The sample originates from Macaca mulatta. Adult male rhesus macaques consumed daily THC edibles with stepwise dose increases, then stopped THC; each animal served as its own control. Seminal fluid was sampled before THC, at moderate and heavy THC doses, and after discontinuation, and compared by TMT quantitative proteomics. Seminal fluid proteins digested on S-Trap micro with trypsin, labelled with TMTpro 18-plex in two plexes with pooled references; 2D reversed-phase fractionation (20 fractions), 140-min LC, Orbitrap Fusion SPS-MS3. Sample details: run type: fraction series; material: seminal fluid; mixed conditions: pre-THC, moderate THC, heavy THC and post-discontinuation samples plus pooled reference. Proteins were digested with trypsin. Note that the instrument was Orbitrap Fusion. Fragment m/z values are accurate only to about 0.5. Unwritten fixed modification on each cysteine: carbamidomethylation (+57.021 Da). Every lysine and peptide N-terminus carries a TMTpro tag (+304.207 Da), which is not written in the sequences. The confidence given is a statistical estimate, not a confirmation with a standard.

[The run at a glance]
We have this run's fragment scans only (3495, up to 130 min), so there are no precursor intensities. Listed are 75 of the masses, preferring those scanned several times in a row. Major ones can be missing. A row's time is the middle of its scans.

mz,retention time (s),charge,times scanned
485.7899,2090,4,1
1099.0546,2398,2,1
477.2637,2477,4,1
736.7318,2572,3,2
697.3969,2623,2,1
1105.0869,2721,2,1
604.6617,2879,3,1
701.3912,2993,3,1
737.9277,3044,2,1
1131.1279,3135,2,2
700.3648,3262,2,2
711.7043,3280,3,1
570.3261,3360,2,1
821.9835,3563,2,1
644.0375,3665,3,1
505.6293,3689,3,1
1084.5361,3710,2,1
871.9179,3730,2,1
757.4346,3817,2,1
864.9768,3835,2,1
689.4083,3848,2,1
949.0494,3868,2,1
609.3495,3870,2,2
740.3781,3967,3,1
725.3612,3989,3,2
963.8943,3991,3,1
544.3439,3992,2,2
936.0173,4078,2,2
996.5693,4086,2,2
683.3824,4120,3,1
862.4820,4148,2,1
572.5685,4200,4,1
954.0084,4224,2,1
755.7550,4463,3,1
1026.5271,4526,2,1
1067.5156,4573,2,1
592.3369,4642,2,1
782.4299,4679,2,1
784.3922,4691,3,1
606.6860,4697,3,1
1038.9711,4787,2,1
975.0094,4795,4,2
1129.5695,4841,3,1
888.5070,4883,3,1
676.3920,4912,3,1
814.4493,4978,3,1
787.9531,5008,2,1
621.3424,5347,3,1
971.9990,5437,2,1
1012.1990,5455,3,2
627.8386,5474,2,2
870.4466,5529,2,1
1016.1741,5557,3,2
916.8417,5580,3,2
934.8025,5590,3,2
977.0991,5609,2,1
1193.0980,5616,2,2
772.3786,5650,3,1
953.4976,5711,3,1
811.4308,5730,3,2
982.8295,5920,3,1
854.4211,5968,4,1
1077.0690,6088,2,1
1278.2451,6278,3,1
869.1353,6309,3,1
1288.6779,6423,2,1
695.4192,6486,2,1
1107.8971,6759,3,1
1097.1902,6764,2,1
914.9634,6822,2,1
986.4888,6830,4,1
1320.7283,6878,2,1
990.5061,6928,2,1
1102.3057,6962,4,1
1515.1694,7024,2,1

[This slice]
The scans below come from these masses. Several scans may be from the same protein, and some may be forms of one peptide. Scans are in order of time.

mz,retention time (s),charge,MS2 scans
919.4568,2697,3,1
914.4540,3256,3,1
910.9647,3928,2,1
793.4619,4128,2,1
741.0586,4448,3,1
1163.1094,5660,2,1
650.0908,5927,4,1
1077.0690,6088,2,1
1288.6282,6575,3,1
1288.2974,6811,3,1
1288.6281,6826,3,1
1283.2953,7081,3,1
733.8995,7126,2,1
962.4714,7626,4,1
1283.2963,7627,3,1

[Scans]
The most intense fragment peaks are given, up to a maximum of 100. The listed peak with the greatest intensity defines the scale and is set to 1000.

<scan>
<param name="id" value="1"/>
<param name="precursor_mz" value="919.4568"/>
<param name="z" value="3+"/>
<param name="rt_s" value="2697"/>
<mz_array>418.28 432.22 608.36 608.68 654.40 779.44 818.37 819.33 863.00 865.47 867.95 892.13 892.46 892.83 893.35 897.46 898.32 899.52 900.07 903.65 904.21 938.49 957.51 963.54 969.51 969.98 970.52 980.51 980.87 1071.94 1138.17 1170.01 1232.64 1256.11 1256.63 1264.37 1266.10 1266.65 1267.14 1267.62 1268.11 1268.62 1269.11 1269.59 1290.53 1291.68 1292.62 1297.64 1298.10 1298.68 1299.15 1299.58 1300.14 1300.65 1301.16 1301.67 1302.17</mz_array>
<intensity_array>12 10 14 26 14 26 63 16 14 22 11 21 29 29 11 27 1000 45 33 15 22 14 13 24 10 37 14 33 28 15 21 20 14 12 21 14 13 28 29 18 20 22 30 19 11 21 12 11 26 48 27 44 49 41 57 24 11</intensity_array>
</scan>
What each peak is:
779.44  b4+
818.37  y7+
819.33  y7+ iso1
897.46  y13++
963.54  b6+
969.98  b12++
1291.68  b18++
Best match: LCNSPSPQM(ox)NGKPCEGEAR (confidence 0.90)
Source protein: Thrombospondin-1 (THBS1, F6WIY2)

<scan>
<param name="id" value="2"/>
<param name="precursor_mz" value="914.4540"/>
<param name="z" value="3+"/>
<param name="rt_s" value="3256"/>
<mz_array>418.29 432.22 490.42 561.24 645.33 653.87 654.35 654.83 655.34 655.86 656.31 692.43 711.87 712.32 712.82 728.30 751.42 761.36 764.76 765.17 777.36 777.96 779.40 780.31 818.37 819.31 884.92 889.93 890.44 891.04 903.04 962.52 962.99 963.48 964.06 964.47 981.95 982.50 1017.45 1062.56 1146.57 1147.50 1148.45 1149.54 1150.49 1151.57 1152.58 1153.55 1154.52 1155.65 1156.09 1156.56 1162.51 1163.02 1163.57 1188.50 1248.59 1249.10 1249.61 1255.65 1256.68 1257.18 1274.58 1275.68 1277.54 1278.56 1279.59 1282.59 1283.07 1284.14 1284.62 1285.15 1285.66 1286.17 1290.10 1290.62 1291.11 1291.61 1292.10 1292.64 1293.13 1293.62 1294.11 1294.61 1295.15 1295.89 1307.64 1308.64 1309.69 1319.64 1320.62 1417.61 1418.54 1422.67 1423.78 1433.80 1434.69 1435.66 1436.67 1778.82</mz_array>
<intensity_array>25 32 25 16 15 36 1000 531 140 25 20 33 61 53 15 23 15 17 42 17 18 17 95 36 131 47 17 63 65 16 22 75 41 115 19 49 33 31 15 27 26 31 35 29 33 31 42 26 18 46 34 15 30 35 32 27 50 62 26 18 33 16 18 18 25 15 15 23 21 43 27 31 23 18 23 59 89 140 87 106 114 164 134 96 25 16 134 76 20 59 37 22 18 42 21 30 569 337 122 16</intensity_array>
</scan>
Against scan 1, the neutral mass is about 15.01 Da lighter. The peaks in common include scan 1's b4+, b6+ and y7+. Moved by the same mass, divided by the ion's charge: scan 1's b12++ to 962.52, b18++ to 1284.14, y13++ to 889.93.
What each peak is:
418.29  b1+
432.22  y4+
561.24  y5+
654.35  y9++
692.43  b3+
711.87  y10++
779.40  b4+
780.31  b4+ iso1
818.37  y7+
819.31  y7+ iso1
889.93  y13++
962.52  b12++
963.48  b6+
981.95  y15++
1146.57  b15-H2O++
1155.65  b15++
1162.51  y18++
1188.50  b8+
1248.59  b17++
1284.14  b18++
1290.62  y9-NH3+
1291.61  a9+
1307.64  y9+
1308.64  y9+ iso1
1319.64  b9+
1320.62  b9+ iso1
1417.61  b10-NH3+
1418.54  b10-NH3+ iso1
1422.67  y10+
1423.78  y10+ iso1
1434.69  b10+
1435.66  b10+ iso1
1778.82  y13+
Best match: LCNSPSPQMN(deam)GKPCEGEAR (confidence 0.99)
Source protein: Thrombospondin-1 (THBS1, F6WIY2)

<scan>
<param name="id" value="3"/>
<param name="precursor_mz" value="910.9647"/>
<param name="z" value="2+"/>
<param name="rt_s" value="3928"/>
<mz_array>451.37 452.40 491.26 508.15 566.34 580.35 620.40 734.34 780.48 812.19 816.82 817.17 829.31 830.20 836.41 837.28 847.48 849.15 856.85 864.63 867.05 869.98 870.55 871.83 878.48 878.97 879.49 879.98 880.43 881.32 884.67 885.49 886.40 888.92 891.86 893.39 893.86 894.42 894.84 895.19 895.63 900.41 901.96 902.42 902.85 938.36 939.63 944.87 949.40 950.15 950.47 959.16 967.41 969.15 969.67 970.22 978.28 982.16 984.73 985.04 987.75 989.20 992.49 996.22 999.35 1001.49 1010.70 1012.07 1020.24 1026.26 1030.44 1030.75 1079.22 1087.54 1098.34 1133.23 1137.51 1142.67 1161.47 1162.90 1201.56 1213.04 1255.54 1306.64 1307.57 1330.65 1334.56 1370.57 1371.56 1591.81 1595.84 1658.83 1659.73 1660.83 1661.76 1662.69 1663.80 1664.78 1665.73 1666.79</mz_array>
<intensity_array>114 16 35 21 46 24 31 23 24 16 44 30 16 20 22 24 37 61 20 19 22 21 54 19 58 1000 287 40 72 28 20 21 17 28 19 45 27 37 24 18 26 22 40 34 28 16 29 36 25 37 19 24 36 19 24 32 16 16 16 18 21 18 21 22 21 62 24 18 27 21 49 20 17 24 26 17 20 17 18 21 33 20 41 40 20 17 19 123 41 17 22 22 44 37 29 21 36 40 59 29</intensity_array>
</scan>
What each peak is:
451.37  y1+
452.40  y1+ iso1
491.26  b1+
566.34  y2+
620.40  b2+
734.34  b3+
780.48  y4+
894.42  b4+
901.96  precursor-H2O++
1087.54  y6+
1201.56  y7+
1255.54  b7+
1370.57  b8+
1371.56  b8+ iso1
Best match: WENCM(ox)TIDK (confidence 0.90)
Source protein: Alpha-L-fucosidase (FUCA2, A0A5F8AA32)

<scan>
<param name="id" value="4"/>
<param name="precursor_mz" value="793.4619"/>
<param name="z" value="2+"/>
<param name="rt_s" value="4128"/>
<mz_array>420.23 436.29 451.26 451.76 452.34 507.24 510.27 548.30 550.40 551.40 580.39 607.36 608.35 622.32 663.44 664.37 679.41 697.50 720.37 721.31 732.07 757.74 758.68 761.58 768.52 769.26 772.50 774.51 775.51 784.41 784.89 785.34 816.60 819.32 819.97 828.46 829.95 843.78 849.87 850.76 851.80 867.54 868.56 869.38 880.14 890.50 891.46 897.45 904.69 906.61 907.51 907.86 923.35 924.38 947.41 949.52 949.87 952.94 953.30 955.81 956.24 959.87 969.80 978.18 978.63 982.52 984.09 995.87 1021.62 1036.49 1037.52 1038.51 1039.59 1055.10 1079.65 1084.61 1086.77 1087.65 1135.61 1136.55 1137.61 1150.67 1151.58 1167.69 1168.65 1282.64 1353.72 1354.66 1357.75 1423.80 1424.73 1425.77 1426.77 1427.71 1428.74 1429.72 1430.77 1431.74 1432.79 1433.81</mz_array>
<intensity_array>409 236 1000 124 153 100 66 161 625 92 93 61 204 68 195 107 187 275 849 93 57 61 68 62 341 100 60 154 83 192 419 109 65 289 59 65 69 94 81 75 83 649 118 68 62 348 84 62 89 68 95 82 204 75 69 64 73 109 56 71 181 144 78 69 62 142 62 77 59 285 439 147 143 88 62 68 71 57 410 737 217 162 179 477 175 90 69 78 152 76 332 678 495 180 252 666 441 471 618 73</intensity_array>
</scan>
What each peak is:
436.29  b1+
451.26  y1+
507.24  b2+
550.40  y2+
551.40  y2+ iso1
580.39  a3+
608.35  b3+
663.44  y3+
664.37  y3+ iso1
679.41  b4+
774.51  y4-H2O+
784.89  precursor-H2O++
907.51  y5+
923.35  b6+
924.38  b6+ iso1
978.63  y6+
1036.49  b7+
1079.65  y7+
1135.61  b8+
1150.67  y8+
Best match: MATADEIVK (confidence 0.99)
Source protein: Triokinase/FMN cyclase (TKFC, A0A1D5QHT8)

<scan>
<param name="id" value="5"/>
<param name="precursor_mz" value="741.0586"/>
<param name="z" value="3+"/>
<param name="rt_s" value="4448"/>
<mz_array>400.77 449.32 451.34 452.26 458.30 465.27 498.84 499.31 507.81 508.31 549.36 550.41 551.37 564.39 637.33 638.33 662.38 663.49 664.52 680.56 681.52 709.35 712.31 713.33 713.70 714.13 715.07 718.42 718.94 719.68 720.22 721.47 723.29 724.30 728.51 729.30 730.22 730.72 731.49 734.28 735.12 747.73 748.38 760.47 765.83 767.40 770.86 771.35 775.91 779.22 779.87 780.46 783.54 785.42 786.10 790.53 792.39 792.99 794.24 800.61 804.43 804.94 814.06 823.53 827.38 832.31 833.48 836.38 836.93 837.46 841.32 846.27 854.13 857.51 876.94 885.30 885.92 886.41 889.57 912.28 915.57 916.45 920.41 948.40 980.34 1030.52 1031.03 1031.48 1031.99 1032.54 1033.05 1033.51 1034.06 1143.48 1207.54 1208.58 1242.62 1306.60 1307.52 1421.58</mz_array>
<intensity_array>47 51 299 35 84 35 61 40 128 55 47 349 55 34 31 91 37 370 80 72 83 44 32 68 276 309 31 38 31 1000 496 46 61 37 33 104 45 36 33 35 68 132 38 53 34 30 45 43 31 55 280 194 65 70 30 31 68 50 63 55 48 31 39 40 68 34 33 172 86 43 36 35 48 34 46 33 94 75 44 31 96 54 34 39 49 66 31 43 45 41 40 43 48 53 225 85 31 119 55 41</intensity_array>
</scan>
What each peak is:
451.34  y1+
452.26  y1+ iso1
458.30  y5++
507.81  y6++
550.41  y2+
551.37  y2+ iso1
637.33  y9++
638.33  b3+
663.49  y3+
664.52  y3+ iso1
718.94  y10++
767.40  b4-H2O+
779.87  b11++
785.42  b4+
792.39  y11++
800.61  y4+
836.38  b12++
885.92  b13++
915.57  y5+
916.45  y5+ iso1
948.40  b5+
1207.54  b8+
1208.58  b8+ iso1
1306.60  b9+
1307.52  b9+ iso1
1421.58  b10+
Best match: AFDM(ox)YSGDVN(deam)HLVK (confidence 0.99)
Source protein: FAM3 metabolism regulating signaling molecule D (FAM3D, A0A5F7ZB60)

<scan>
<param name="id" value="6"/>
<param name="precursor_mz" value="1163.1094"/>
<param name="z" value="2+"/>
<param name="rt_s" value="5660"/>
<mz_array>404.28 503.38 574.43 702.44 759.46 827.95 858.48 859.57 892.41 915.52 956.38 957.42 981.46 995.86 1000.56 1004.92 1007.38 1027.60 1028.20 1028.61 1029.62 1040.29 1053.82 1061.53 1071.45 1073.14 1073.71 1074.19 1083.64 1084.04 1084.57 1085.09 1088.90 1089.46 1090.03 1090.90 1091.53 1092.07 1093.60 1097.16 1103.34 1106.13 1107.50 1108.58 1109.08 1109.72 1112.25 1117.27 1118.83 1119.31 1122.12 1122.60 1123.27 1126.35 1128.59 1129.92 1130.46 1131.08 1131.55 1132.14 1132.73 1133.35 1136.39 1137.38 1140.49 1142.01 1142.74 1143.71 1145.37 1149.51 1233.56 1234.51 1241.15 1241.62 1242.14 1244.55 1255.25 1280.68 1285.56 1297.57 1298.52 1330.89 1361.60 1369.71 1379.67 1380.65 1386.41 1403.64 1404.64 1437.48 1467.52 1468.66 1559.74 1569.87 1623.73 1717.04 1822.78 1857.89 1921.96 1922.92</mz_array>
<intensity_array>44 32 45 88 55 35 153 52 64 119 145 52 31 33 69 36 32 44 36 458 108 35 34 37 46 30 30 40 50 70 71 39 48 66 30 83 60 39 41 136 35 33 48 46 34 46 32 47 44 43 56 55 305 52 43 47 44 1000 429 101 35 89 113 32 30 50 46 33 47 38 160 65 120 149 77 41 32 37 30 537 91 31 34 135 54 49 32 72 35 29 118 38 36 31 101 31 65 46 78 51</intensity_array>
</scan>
What each peak is:
404.28  b1+
503.38  b2+
574.43  b3+
702.44  b4+
759.46  b5+
858.48  b6+
859.57  b6+ iso1
915.52  b7+
956.38  y8+
957.42  y8+ iso1
1000.56  a8+
1028.61  b8+
1029.62  b8+ iso1
1071.45  y9+
1297.57  y11+
1298.52  y11+ iso1
1369.71  b11+
1467.52  y13+
1468.66  y13+ iso1
1569.87  b13+
1623.73  y15+
1717.04  b14+
1822.78  y17+
1921.96  y18+
1922.92  y18+ iso1
Best match: VVAQGVGIPEDSIFTM(ox)ADR (confidence 0.99)
Source protein: Protein AMBP (AMBP, A0A5F8A822)

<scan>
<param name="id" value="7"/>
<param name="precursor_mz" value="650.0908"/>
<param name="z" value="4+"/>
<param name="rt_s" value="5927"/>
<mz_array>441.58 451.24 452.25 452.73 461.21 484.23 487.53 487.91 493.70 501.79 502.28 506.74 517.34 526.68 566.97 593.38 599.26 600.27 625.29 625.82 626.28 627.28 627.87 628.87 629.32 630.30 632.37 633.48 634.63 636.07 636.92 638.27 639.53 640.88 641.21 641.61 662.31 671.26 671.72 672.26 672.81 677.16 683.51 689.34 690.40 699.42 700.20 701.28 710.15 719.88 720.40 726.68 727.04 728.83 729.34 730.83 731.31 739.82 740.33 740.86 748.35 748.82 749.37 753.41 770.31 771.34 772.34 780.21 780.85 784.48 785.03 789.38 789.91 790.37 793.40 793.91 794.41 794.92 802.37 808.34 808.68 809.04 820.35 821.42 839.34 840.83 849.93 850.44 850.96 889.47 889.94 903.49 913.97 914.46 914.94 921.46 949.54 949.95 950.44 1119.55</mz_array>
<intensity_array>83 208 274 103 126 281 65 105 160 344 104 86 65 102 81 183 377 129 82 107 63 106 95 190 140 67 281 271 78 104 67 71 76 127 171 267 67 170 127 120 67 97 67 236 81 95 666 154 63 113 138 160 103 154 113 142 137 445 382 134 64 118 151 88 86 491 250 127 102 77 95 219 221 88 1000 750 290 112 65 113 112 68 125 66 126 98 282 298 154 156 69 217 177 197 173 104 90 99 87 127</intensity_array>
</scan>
What each peak is:
484.23  y4+
517.34  b2+
599.26  y5+
600.27  y5+ iso1
627.87  y11++
628.87  b9++
632.37  b3+
662.31  y12-H2O++
689.34  b4+
690.40  b4+ iso1
700.20  y6+
701.28  y6+ iso1
739.82  y13++
771.34  y7+
772.34  y7+ iso1
784.48  b12-H2O++
789.38  y14++
793.40  b12++
820.35  b5+
821.42  b5+ iso1
849.93  b13++
889.47  y16++
903.49  b6-H2O+
913.97  b14++
921.46  b6+
949.54  b15++
1119.55  b8+
Best match: VIDGMTVVHSIELQATDGHDR (confidence 0.99)
Source protein: Peptidyl-prolyl cis-trans isomerase (PPIC, F7BC33)

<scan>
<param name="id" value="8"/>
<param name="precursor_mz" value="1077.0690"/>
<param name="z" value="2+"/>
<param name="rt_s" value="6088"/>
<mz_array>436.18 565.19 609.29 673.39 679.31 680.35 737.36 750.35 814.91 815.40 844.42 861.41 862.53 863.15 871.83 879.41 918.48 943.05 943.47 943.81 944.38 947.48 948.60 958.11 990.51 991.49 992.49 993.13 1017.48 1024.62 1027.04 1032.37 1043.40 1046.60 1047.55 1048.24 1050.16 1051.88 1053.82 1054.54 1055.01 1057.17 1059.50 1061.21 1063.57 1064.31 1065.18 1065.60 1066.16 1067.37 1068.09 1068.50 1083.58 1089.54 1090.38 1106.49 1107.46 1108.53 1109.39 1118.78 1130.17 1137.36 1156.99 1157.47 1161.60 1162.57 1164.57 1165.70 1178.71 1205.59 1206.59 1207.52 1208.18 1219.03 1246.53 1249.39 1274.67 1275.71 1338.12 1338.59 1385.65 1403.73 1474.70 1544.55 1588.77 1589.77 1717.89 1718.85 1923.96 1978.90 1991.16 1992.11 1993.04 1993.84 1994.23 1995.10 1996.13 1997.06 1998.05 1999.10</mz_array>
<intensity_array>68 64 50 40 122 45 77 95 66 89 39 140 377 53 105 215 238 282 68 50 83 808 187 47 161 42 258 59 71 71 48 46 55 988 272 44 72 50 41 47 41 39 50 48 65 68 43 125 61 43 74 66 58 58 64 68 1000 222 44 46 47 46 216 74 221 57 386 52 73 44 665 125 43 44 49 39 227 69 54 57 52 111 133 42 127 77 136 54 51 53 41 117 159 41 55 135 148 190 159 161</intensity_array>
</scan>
What each peak is:
436.18  b1+
565.19  b2+
609.29  y5+
679.31  b3+
680.35  b3+ iso1
737.36  y6+
750.35  b4+
861.41  b5-H2O+
862.53  b5-NH3+
879.41  b5+
947.48  y8+
948.60  y8+ iso1
992.49  b6+
1046.60  y9+
1047.55  y9+ iso1
1068.09  precursor-H2O++
1089.54  b7-H2O+
1107.46  b7+
1108.53  b7+ iso1
1161.60  y10+
1162.57  y10+ iso1
1206.59  b8+
1207.52  b8+ iso1
1274.67  y11+
1385.65  y12-H2O+
1403.73  y12+
1474.70  y13+
1588.77  y14+
1589.77  y14+ iso1
1717.89  y15+
1718.85  y15+ iso1
1978.90  b15+
Best match: MENAELDVPIQSVFTR (confidence 0.99)
Source protein: Thrombospondin-1 (THBS1, F6WIY2)

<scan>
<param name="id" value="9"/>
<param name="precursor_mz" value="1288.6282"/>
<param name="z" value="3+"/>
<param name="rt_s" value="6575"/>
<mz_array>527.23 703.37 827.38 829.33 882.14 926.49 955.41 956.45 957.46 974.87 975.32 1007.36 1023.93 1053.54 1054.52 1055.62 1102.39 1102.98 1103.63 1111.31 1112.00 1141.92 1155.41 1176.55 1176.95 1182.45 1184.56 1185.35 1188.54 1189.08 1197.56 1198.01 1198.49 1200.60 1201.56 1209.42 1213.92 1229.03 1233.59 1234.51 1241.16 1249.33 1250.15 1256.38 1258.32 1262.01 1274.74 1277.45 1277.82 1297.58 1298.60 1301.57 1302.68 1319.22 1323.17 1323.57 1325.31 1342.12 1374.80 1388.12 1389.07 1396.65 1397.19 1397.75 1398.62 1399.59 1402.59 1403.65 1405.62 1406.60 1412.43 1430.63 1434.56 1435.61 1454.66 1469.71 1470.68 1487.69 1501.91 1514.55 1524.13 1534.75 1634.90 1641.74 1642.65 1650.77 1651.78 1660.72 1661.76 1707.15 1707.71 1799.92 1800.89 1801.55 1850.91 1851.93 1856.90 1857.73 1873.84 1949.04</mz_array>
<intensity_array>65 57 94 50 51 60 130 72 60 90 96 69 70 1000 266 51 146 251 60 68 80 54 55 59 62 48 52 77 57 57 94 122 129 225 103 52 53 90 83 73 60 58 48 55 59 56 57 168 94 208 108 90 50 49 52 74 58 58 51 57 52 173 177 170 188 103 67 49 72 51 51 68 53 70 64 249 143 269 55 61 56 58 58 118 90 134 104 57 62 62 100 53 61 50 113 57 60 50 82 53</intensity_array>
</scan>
What each peak is:
527.23  y6++
827.38  b4+
955.41  b5+
1053.54  y6+
1054.52  y6+ iso1
1102.98  y18-NH3++ or y18-H2O++
1184.56  b8+
1198.01  y20++
1200.60  y7+
1201.56  y7+ iso1
1233.59  y21++
1297.58  b9+
1298.60  b9+ iso1
1301.57  y8+
1302.68  y8+ iso1
1396.65  b25-H2O++
1398.62  b10+
1399.59  b10+ iso1
1405.62  b25++
1430.63  y9+
1469.71  b11+
1487.69  y10+
1641.74  b13+
1642.65  b13+ iso1
1650.77  y11+
1651.78  y11+ iso1
1799.92  b15+
1800.89  b15+ iso1
1850.91  y13+
1851.93  y13+ iso1
1856.90  b16+
1857.73  b16+ iso1
Best match: DFM(ox)IQGGDITAGDGTGGVSIYGETFPDENFK at M+1 (confidence 0.90)
Source protein: Peptidyl-prolyl cis-trans isomerase (PPIC, F7BC33)

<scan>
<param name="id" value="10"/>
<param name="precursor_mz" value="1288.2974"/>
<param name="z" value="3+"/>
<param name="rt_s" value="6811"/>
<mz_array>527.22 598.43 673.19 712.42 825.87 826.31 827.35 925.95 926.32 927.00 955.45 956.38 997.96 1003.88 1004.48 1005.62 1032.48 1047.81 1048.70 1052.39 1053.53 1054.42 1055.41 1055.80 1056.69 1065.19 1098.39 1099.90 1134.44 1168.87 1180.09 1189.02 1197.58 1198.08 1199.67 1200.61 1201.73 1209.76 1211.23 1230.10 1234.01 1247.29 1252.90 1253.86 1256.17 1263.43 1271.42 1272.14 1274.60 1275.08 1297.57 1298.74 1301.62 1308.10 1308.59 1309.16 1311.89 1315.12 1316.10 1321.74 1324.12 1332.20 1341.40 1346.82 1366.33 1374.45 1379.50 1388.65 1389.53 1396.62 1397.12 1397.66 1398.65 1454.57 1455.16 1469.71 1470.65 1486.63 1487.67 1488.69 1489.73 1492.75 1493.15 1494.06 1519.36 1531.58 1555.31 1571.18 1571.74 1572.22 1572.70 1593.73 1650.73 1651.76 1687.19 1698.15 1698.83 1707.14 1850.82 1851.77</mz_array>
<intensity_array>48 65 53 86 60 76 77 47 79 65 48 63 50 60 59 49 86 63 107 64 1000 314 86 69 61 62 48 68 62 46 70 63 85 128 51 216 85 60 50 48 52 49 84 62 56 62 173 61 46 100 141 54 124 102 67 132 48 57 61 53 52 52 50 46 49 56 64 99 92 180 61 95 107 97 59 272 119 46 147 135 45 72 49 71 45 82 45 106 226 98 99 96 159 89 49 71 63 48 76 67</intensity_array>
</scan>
What each peak is:
527.22  y6++
598.43  y2+
712.42  y3+
825.87  y11++
827.35  b4+
925.95  y13++
955.45  b5+
956.38  y5+
997.96  b18-H2O++
1003.88  y15++
1032.48  y16++
1053.53  y6+
1054.42  y6+ iso1
1197.58  y20++
1200.61  y7+
1201.73  y7+ iso1
1275.08  y22-NH3++ or y22-H2O++
1297.57  b9+
1298.74  b9+ iso1
1301.62  y8+
1388.65  y24-H2O++
1396.62  b25-H2O++
1398.65  b10+
1454.57  y26++ or b26++
1469.71  b11+
1487.67  y10+
1488.69  y10+ iso1
1650.73  y11+
1651.76  y11+ iso1
1698.83  b14+
1850.82  y13+
1851.77  y13+ iso1
Best match: DFM(ox)IQGGDITAGDGTGGVSIYGETFPDENFK (confidence 0.99)
Source protein: Peptidyl-prolyl cis-trans isomerase (PPIC, F7BC33)

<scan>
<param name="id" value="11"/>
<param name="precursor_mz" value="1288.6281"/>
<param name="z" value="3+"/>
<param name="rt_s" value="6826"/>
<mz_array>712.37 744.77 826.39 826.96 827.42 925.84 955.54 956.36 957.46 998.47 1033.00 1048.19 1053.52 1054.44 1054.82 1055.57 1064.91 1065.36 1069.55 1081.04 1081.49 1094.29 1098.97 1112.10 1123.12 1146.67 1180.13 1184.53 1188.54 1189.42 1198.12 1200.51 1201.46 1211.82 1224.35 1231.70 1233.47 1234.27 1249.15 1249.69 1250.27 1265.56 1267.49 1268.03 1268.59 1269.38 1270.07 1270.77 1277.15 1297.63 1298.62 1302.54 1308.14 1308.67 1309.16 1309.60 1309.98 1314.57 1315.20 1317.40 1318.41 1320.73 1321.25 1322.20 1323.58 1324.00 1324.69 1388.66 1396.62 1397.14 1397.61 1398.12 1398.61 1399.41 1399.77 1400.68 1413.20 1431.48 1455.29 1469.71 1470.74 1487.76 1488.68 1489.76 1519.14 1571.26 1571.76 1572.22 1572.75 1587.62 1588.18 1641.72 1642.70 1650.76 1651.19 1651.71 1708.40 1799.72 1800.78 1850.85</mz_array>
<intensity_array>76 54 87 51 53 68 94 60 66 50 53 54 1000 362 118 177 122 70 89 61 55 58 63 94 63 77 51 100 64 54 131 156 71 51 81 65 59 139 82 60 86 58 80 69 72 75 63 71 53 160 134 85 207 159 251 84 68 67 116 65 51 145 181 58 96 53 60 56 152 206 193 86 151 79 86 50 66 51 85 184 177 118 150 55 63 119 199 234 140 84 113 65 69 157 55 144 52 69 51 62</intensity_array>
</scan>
What each peak is:
744.77  y10++
826.39  y11++
955.54  b5+
956.36  b5+ iso1
957.46  y5+
1033.00  y16++
1069.55  b7+
1112.10  y18++
1184.53  b8+
1188.54  b21++
1198.12  y20++
1233.47  y21++
1297.63  b9+
1298.62  b9+ iso1
1302.54  y8+
1396.62  b25-H2O++
1455.29  y26++
1469.71  b11+
1470.74  b11+ iso1
1488.68  y10+
1489.76  y10+ iso1
1519.14  y27++
1641.72  b13+
1642.70  b13+ iso1
1651.71  y11+
1799.72  b15+
1800.78  b15+ iso1
Best match: DFM(ox)IQGGDITAGDGTGGVSIYGETFPDEN(deam)FK (confidence 0.45); alternatively DFM(ox)IQGGDITAGDGTGGVSIYGETFPDENFK at M+1 (confidence 0.05)
The extra dalton could be deamidation or an isotope peak.
Source protein: Peptidyl-prolyl cis-trans isomerase (PPIC, F7BC33), if the peptide is right

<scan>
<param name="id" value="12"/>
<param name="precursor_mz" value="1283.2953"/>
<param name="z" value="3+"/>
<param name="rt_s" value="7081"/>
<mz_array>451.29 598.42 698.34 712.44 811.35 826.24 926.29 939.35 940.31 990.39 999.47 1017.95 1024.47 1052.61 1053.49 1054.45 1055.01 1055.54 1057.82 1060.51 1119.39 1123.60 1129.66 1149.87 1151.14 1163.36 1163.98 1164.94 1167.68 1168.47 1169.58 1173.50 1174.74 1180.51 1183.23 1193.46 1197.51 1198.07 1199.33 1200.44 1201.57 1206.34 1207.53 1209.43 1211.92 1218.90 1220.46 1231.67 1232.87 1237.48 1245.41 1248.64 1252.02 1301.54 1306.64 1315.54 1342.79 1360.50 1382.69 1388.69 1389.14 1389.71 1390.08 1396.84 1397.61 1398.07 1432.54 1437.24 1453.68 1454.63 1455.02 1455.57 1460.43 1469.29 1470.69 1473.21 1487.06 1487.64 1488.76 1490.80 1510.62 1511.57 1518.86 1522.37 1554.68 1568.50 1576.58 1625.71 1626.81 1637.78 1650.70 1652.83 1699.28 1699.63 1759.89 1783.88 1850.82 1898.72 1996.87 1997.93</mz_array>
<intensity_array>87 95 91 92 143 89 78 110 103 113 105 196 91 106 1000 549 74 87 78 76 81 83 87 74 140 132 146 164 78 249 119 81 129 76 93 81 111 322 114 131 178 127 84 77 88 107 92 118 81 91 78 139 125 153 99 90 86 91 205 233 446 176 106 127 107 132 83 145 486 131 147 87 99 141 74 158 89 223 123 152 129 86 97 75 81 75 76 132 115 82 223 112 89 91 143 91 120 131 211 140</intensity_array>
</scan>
Relative to scan 10, the neutral mass is about 15.01 Da lighter. Shared peaks include that scan's y2+, y3+, y6+, y8+, y10+, y11+, y13+ and y20++.
What each peak is:
451.29  y1+
598.42  y2+
698.34  b3+
712.44  y3+
811.35  b4+
990.39  b18-H2O++
999.47  b18++
1053.49  y6+
1198.07  y20++
1200.44  y7+ or b22-H2O++
1209.43  b22++
1301.54  y8+
1315.54  b24-H2O++
1398.07  b25++ or y24++
1470.69  y10-NH3+
1487.64  y10+
1488.76  y10+ iso1
1568.50  b28++
1625.71  b29++
1650.70  y11+
1699.28  b30++
1850.82  y13+
1898.72  b17+
Best match: DFMIQ(deam)GGDITAGDGTGGVSIYGETFPDENFK (confidence 0.80); alternatively DFMIQGGDITAGDGTGGVSIYGETFPDENFK at M+1 (confidence 0.05)
Source protein: Peptidyl-prolyl cis-trans isomerase (PPIC, F7BC33)

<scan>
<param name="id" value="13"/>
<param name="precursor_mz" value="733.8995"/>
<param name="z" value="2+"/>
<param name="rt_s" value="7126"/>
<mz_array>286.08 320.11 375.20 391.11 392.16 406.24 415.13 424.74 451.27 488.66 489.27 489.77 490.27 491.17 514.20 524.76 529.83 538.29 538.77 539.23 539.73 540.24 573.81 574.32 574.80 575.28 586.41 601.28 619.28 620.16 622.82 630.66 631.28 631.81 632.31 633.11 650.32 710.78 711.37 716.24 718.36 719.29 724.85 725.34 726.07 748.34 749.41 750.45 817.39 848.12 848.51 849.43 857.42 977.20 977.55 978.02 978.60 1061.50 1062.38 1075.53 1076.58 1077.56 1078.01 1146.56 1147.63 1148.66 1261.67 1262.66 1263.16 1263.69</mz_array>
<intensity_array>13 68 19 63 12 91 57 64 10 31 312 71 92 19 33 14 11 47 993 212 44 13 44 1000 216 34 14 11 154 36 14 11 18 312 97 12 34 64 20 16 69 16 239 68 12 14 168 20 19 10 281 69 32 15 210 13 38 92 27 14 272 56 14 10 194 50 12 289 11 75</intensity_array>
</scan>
What each peak is:
320.11  y2+
391.11  y3+
392.16  y3+ iso1
406.24  b1+
619.28  y5+
620.16  y5+ iso1
632.31  b3-H2O+
633.11  b3-H2O+ iso1
650.32  b3+
718.36  y6+
719.29  y6+ iso1
724.85  precursor-H2O++
749.41  b4+
750.45  b4+ iso1
848.51  b5+
849.43  b5+ iso1
977.55  b6+
1061.50  y9+
1062.38  y9+ iso1
1076.58  b7+
1077.56  b7+ iso1
1147.63  b8+
1148.66  b8+ iso1
1262.66  b9+
Best match: TPFVVEVADW (confidence 0.99)
Source protein: Peptidyl-prolyl cis-trans isomerase (PPIC, F7BC33)

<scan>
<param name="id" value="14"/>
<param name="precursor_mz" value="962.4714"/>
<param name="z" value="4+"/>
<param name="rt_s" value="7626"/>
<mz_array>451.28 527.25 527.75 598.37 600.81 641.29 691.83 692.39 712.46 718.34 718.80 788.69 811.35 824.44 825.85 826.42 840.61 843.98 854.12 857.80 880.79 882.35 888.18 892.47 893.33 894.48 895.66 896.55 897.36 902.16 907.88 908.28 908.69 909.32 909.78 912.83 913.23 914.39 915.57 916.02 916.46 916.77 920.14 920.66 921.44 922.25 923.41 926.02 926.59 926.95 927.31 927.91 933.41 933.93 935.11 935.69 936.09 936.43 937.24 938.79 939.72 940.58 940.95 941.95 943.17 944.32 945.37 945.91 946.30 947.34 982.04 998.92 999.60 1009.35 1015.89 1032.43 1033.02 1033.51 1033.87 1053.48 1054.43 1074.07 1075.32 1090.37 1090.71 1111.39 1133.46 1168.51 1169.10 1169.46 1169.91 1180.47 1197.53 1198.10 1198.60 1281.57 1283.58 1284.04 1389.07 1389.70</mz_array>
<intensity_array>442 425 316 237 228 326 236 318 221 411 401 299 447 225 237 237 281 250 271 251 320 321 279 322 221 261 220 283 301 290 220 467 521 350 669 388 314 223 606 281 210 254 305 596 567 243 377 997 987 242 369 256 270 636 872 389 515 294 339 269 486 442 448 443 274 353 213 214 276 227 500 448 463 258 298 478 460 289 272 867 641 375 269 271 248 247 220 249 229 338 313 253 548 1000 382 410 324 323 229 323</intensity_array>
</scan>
Against scan 10, the neutral mass is about 16.01 Da lighter. Recurring here: that scan's y2+, y3+, y11++, y16++ and y20++. Shifted by that mass: that scan's b4+ to 811.35, b9+ to 1281.57.
What each peak is:
451.28  y1+
598.37  y2+
600.81  y7++
712.46  y3+
811.35  b4+
824.44  y4-NH3+
825.85  y11++
892.47  b15++
998.92  b18++
1032.43  y16++
1053.48  y6+ or b7+
1111.39  y18++
1168.51  b8+
1169.46  y19++
1180.47  b21++
1197.53  y20++
1281.57  b9+
1283.58  y22++
Best match: DFMIQGGDITAGDGTGGVSIYGETFPDENFK (confidence 0.99)
Source protein: Peptidyl-prolyl cis-trans isomerase (PPIC, F7BC33)

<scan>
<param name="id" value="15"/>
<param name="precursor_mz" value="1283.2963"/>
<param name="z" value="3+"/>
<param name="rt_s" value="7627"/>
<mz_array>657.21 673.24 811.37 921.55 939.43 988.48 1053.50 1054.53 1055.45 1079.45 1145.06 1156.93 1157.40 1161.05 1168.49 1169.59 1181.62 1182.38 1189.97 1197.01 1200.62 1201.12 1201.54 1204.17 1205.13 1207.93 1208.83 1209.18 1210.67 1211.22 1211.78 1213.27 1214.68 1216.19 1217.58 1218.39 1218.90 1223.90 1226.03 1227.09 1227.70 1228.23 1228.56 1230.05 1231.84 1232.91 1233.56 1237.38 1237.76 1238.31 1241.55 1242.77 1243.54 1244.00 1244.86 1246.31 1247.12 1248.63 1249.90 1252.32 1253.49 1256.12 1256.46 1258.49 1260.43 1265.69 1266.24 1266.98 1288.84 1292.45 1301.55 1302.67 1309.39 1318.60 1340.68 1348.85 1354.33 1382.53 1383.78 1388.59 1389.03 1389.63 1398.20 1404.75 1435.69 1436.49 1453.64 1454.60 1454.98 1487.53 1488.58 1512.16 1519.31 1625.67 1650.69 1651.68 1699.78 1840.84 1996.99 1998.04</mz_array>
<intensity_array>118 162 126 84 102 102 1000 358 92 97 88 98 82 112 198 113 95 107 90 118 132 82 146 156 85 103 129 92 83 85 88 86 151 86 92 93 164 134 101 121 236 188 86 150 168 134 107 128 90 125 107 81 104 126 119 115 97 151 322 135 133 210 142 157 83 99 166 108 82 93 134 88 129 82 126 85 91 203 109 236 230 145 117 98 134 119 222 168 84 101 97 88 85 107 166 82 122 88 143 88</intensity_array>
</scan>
What each peak is:
811.37  b4+
939.43  b5+
1053.50  b7+
1054.53  y6+
1055.45  y6+ iso1
1168.49  b8+
1201.54  y7+
1233.56  y21++
1340.68  y23++
1435.69  b11-H2O+
1453.64  b11+
1454.60  b11+ iso1
1519.31  y27++
1625.67  b13+ or b29++
1651.68  y11+
1840.84  b16+
1996.99  b18+
1998.04  b18+ iso1
Best match: DFMIQGGDITAGDGTGGVSIYGETFPDEN(deam)FK (confidence 0.70); alternatively DFMIQGGDITAGDGTGGVSIYGETFPDENFK at M+1 (confidence 0.10)
The extra dalton could be deamidation or an isotope peak.
Source protein: Peptidyl-prolyl cis-trans isomerase (PPIC, F7BC33), if the peptide is right

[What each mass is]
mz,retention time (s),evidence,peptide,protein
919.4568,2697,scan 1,LCNSPSPQM(ox)NGKPCEGEAR,THBS1
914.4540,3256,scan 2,LCNSPSPQMN(deam)GKPCEGEAR,THBS1
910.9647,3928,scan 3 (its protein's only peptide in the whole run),WENCM(ox)TIDK,FUCA2 (rests on one peptide)
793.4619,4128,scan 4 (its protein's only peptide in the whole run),MATADEIVK,TKFC (rests on one peptide)
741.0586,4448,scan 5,AFDM(ox)YSGDVN(deam)HLVK,FAM3D
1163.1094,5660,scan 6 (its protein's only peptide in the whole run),VVAQGVGIPEDSIFTM(ox)ADR,AMBP (rests on one peptide)
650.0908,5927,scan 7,VIDGMTVVHSIELQATDGHDR,PPIC
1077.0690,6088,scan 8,MENAELDVPIQSVFTR,THBS1
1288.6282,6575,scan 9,DFM(ox)IQGGDITAGDGTGGVSIYGETFPDENFK at M+1,PPIC
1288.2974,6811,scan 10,DFM(ox)IQGGDITAGDGTGGVSIYGETFPDENFK,PPIC
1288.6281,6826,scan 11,DFM(ox)IQGGDITAGDGTGGVSIYGETFPDEN(deam)FK (only a guess),"PPIC, if the peptide is right"
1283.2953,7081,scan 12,DFMIQ(deam)GGDITAGDGTGGVSIYGETFPDENFK (modification uncertain),PPIC
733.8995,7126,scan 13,TPFVVEVADW,PPIC
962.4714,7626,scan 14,DFMIQGGDITAGDGTGGVSIYGETFPDENFK,PPIC
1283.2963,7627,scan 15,DFMIQGGDITAGDGTGGVSIYGETFPDEN(deam)FK (uncertain),"PPIC, if the peptide is right"

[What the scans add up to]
- Scans 1, 2 and 8: 2 peptides of Thrombospondin-1 (THBS1, F6WIY2). These scans cover residues 174-189 and 461-479 of its 1170 residues.
- Scans 7, 9, 10, 12, 13 and 14: 3 peptides of Peptidyl-prolyl cis-trans isomerase (PPIC, F7BC33). These scans cover residues 93-123, 166-186 and 203-212 of its 212 residues. Scans 11 and 15 may belong here too.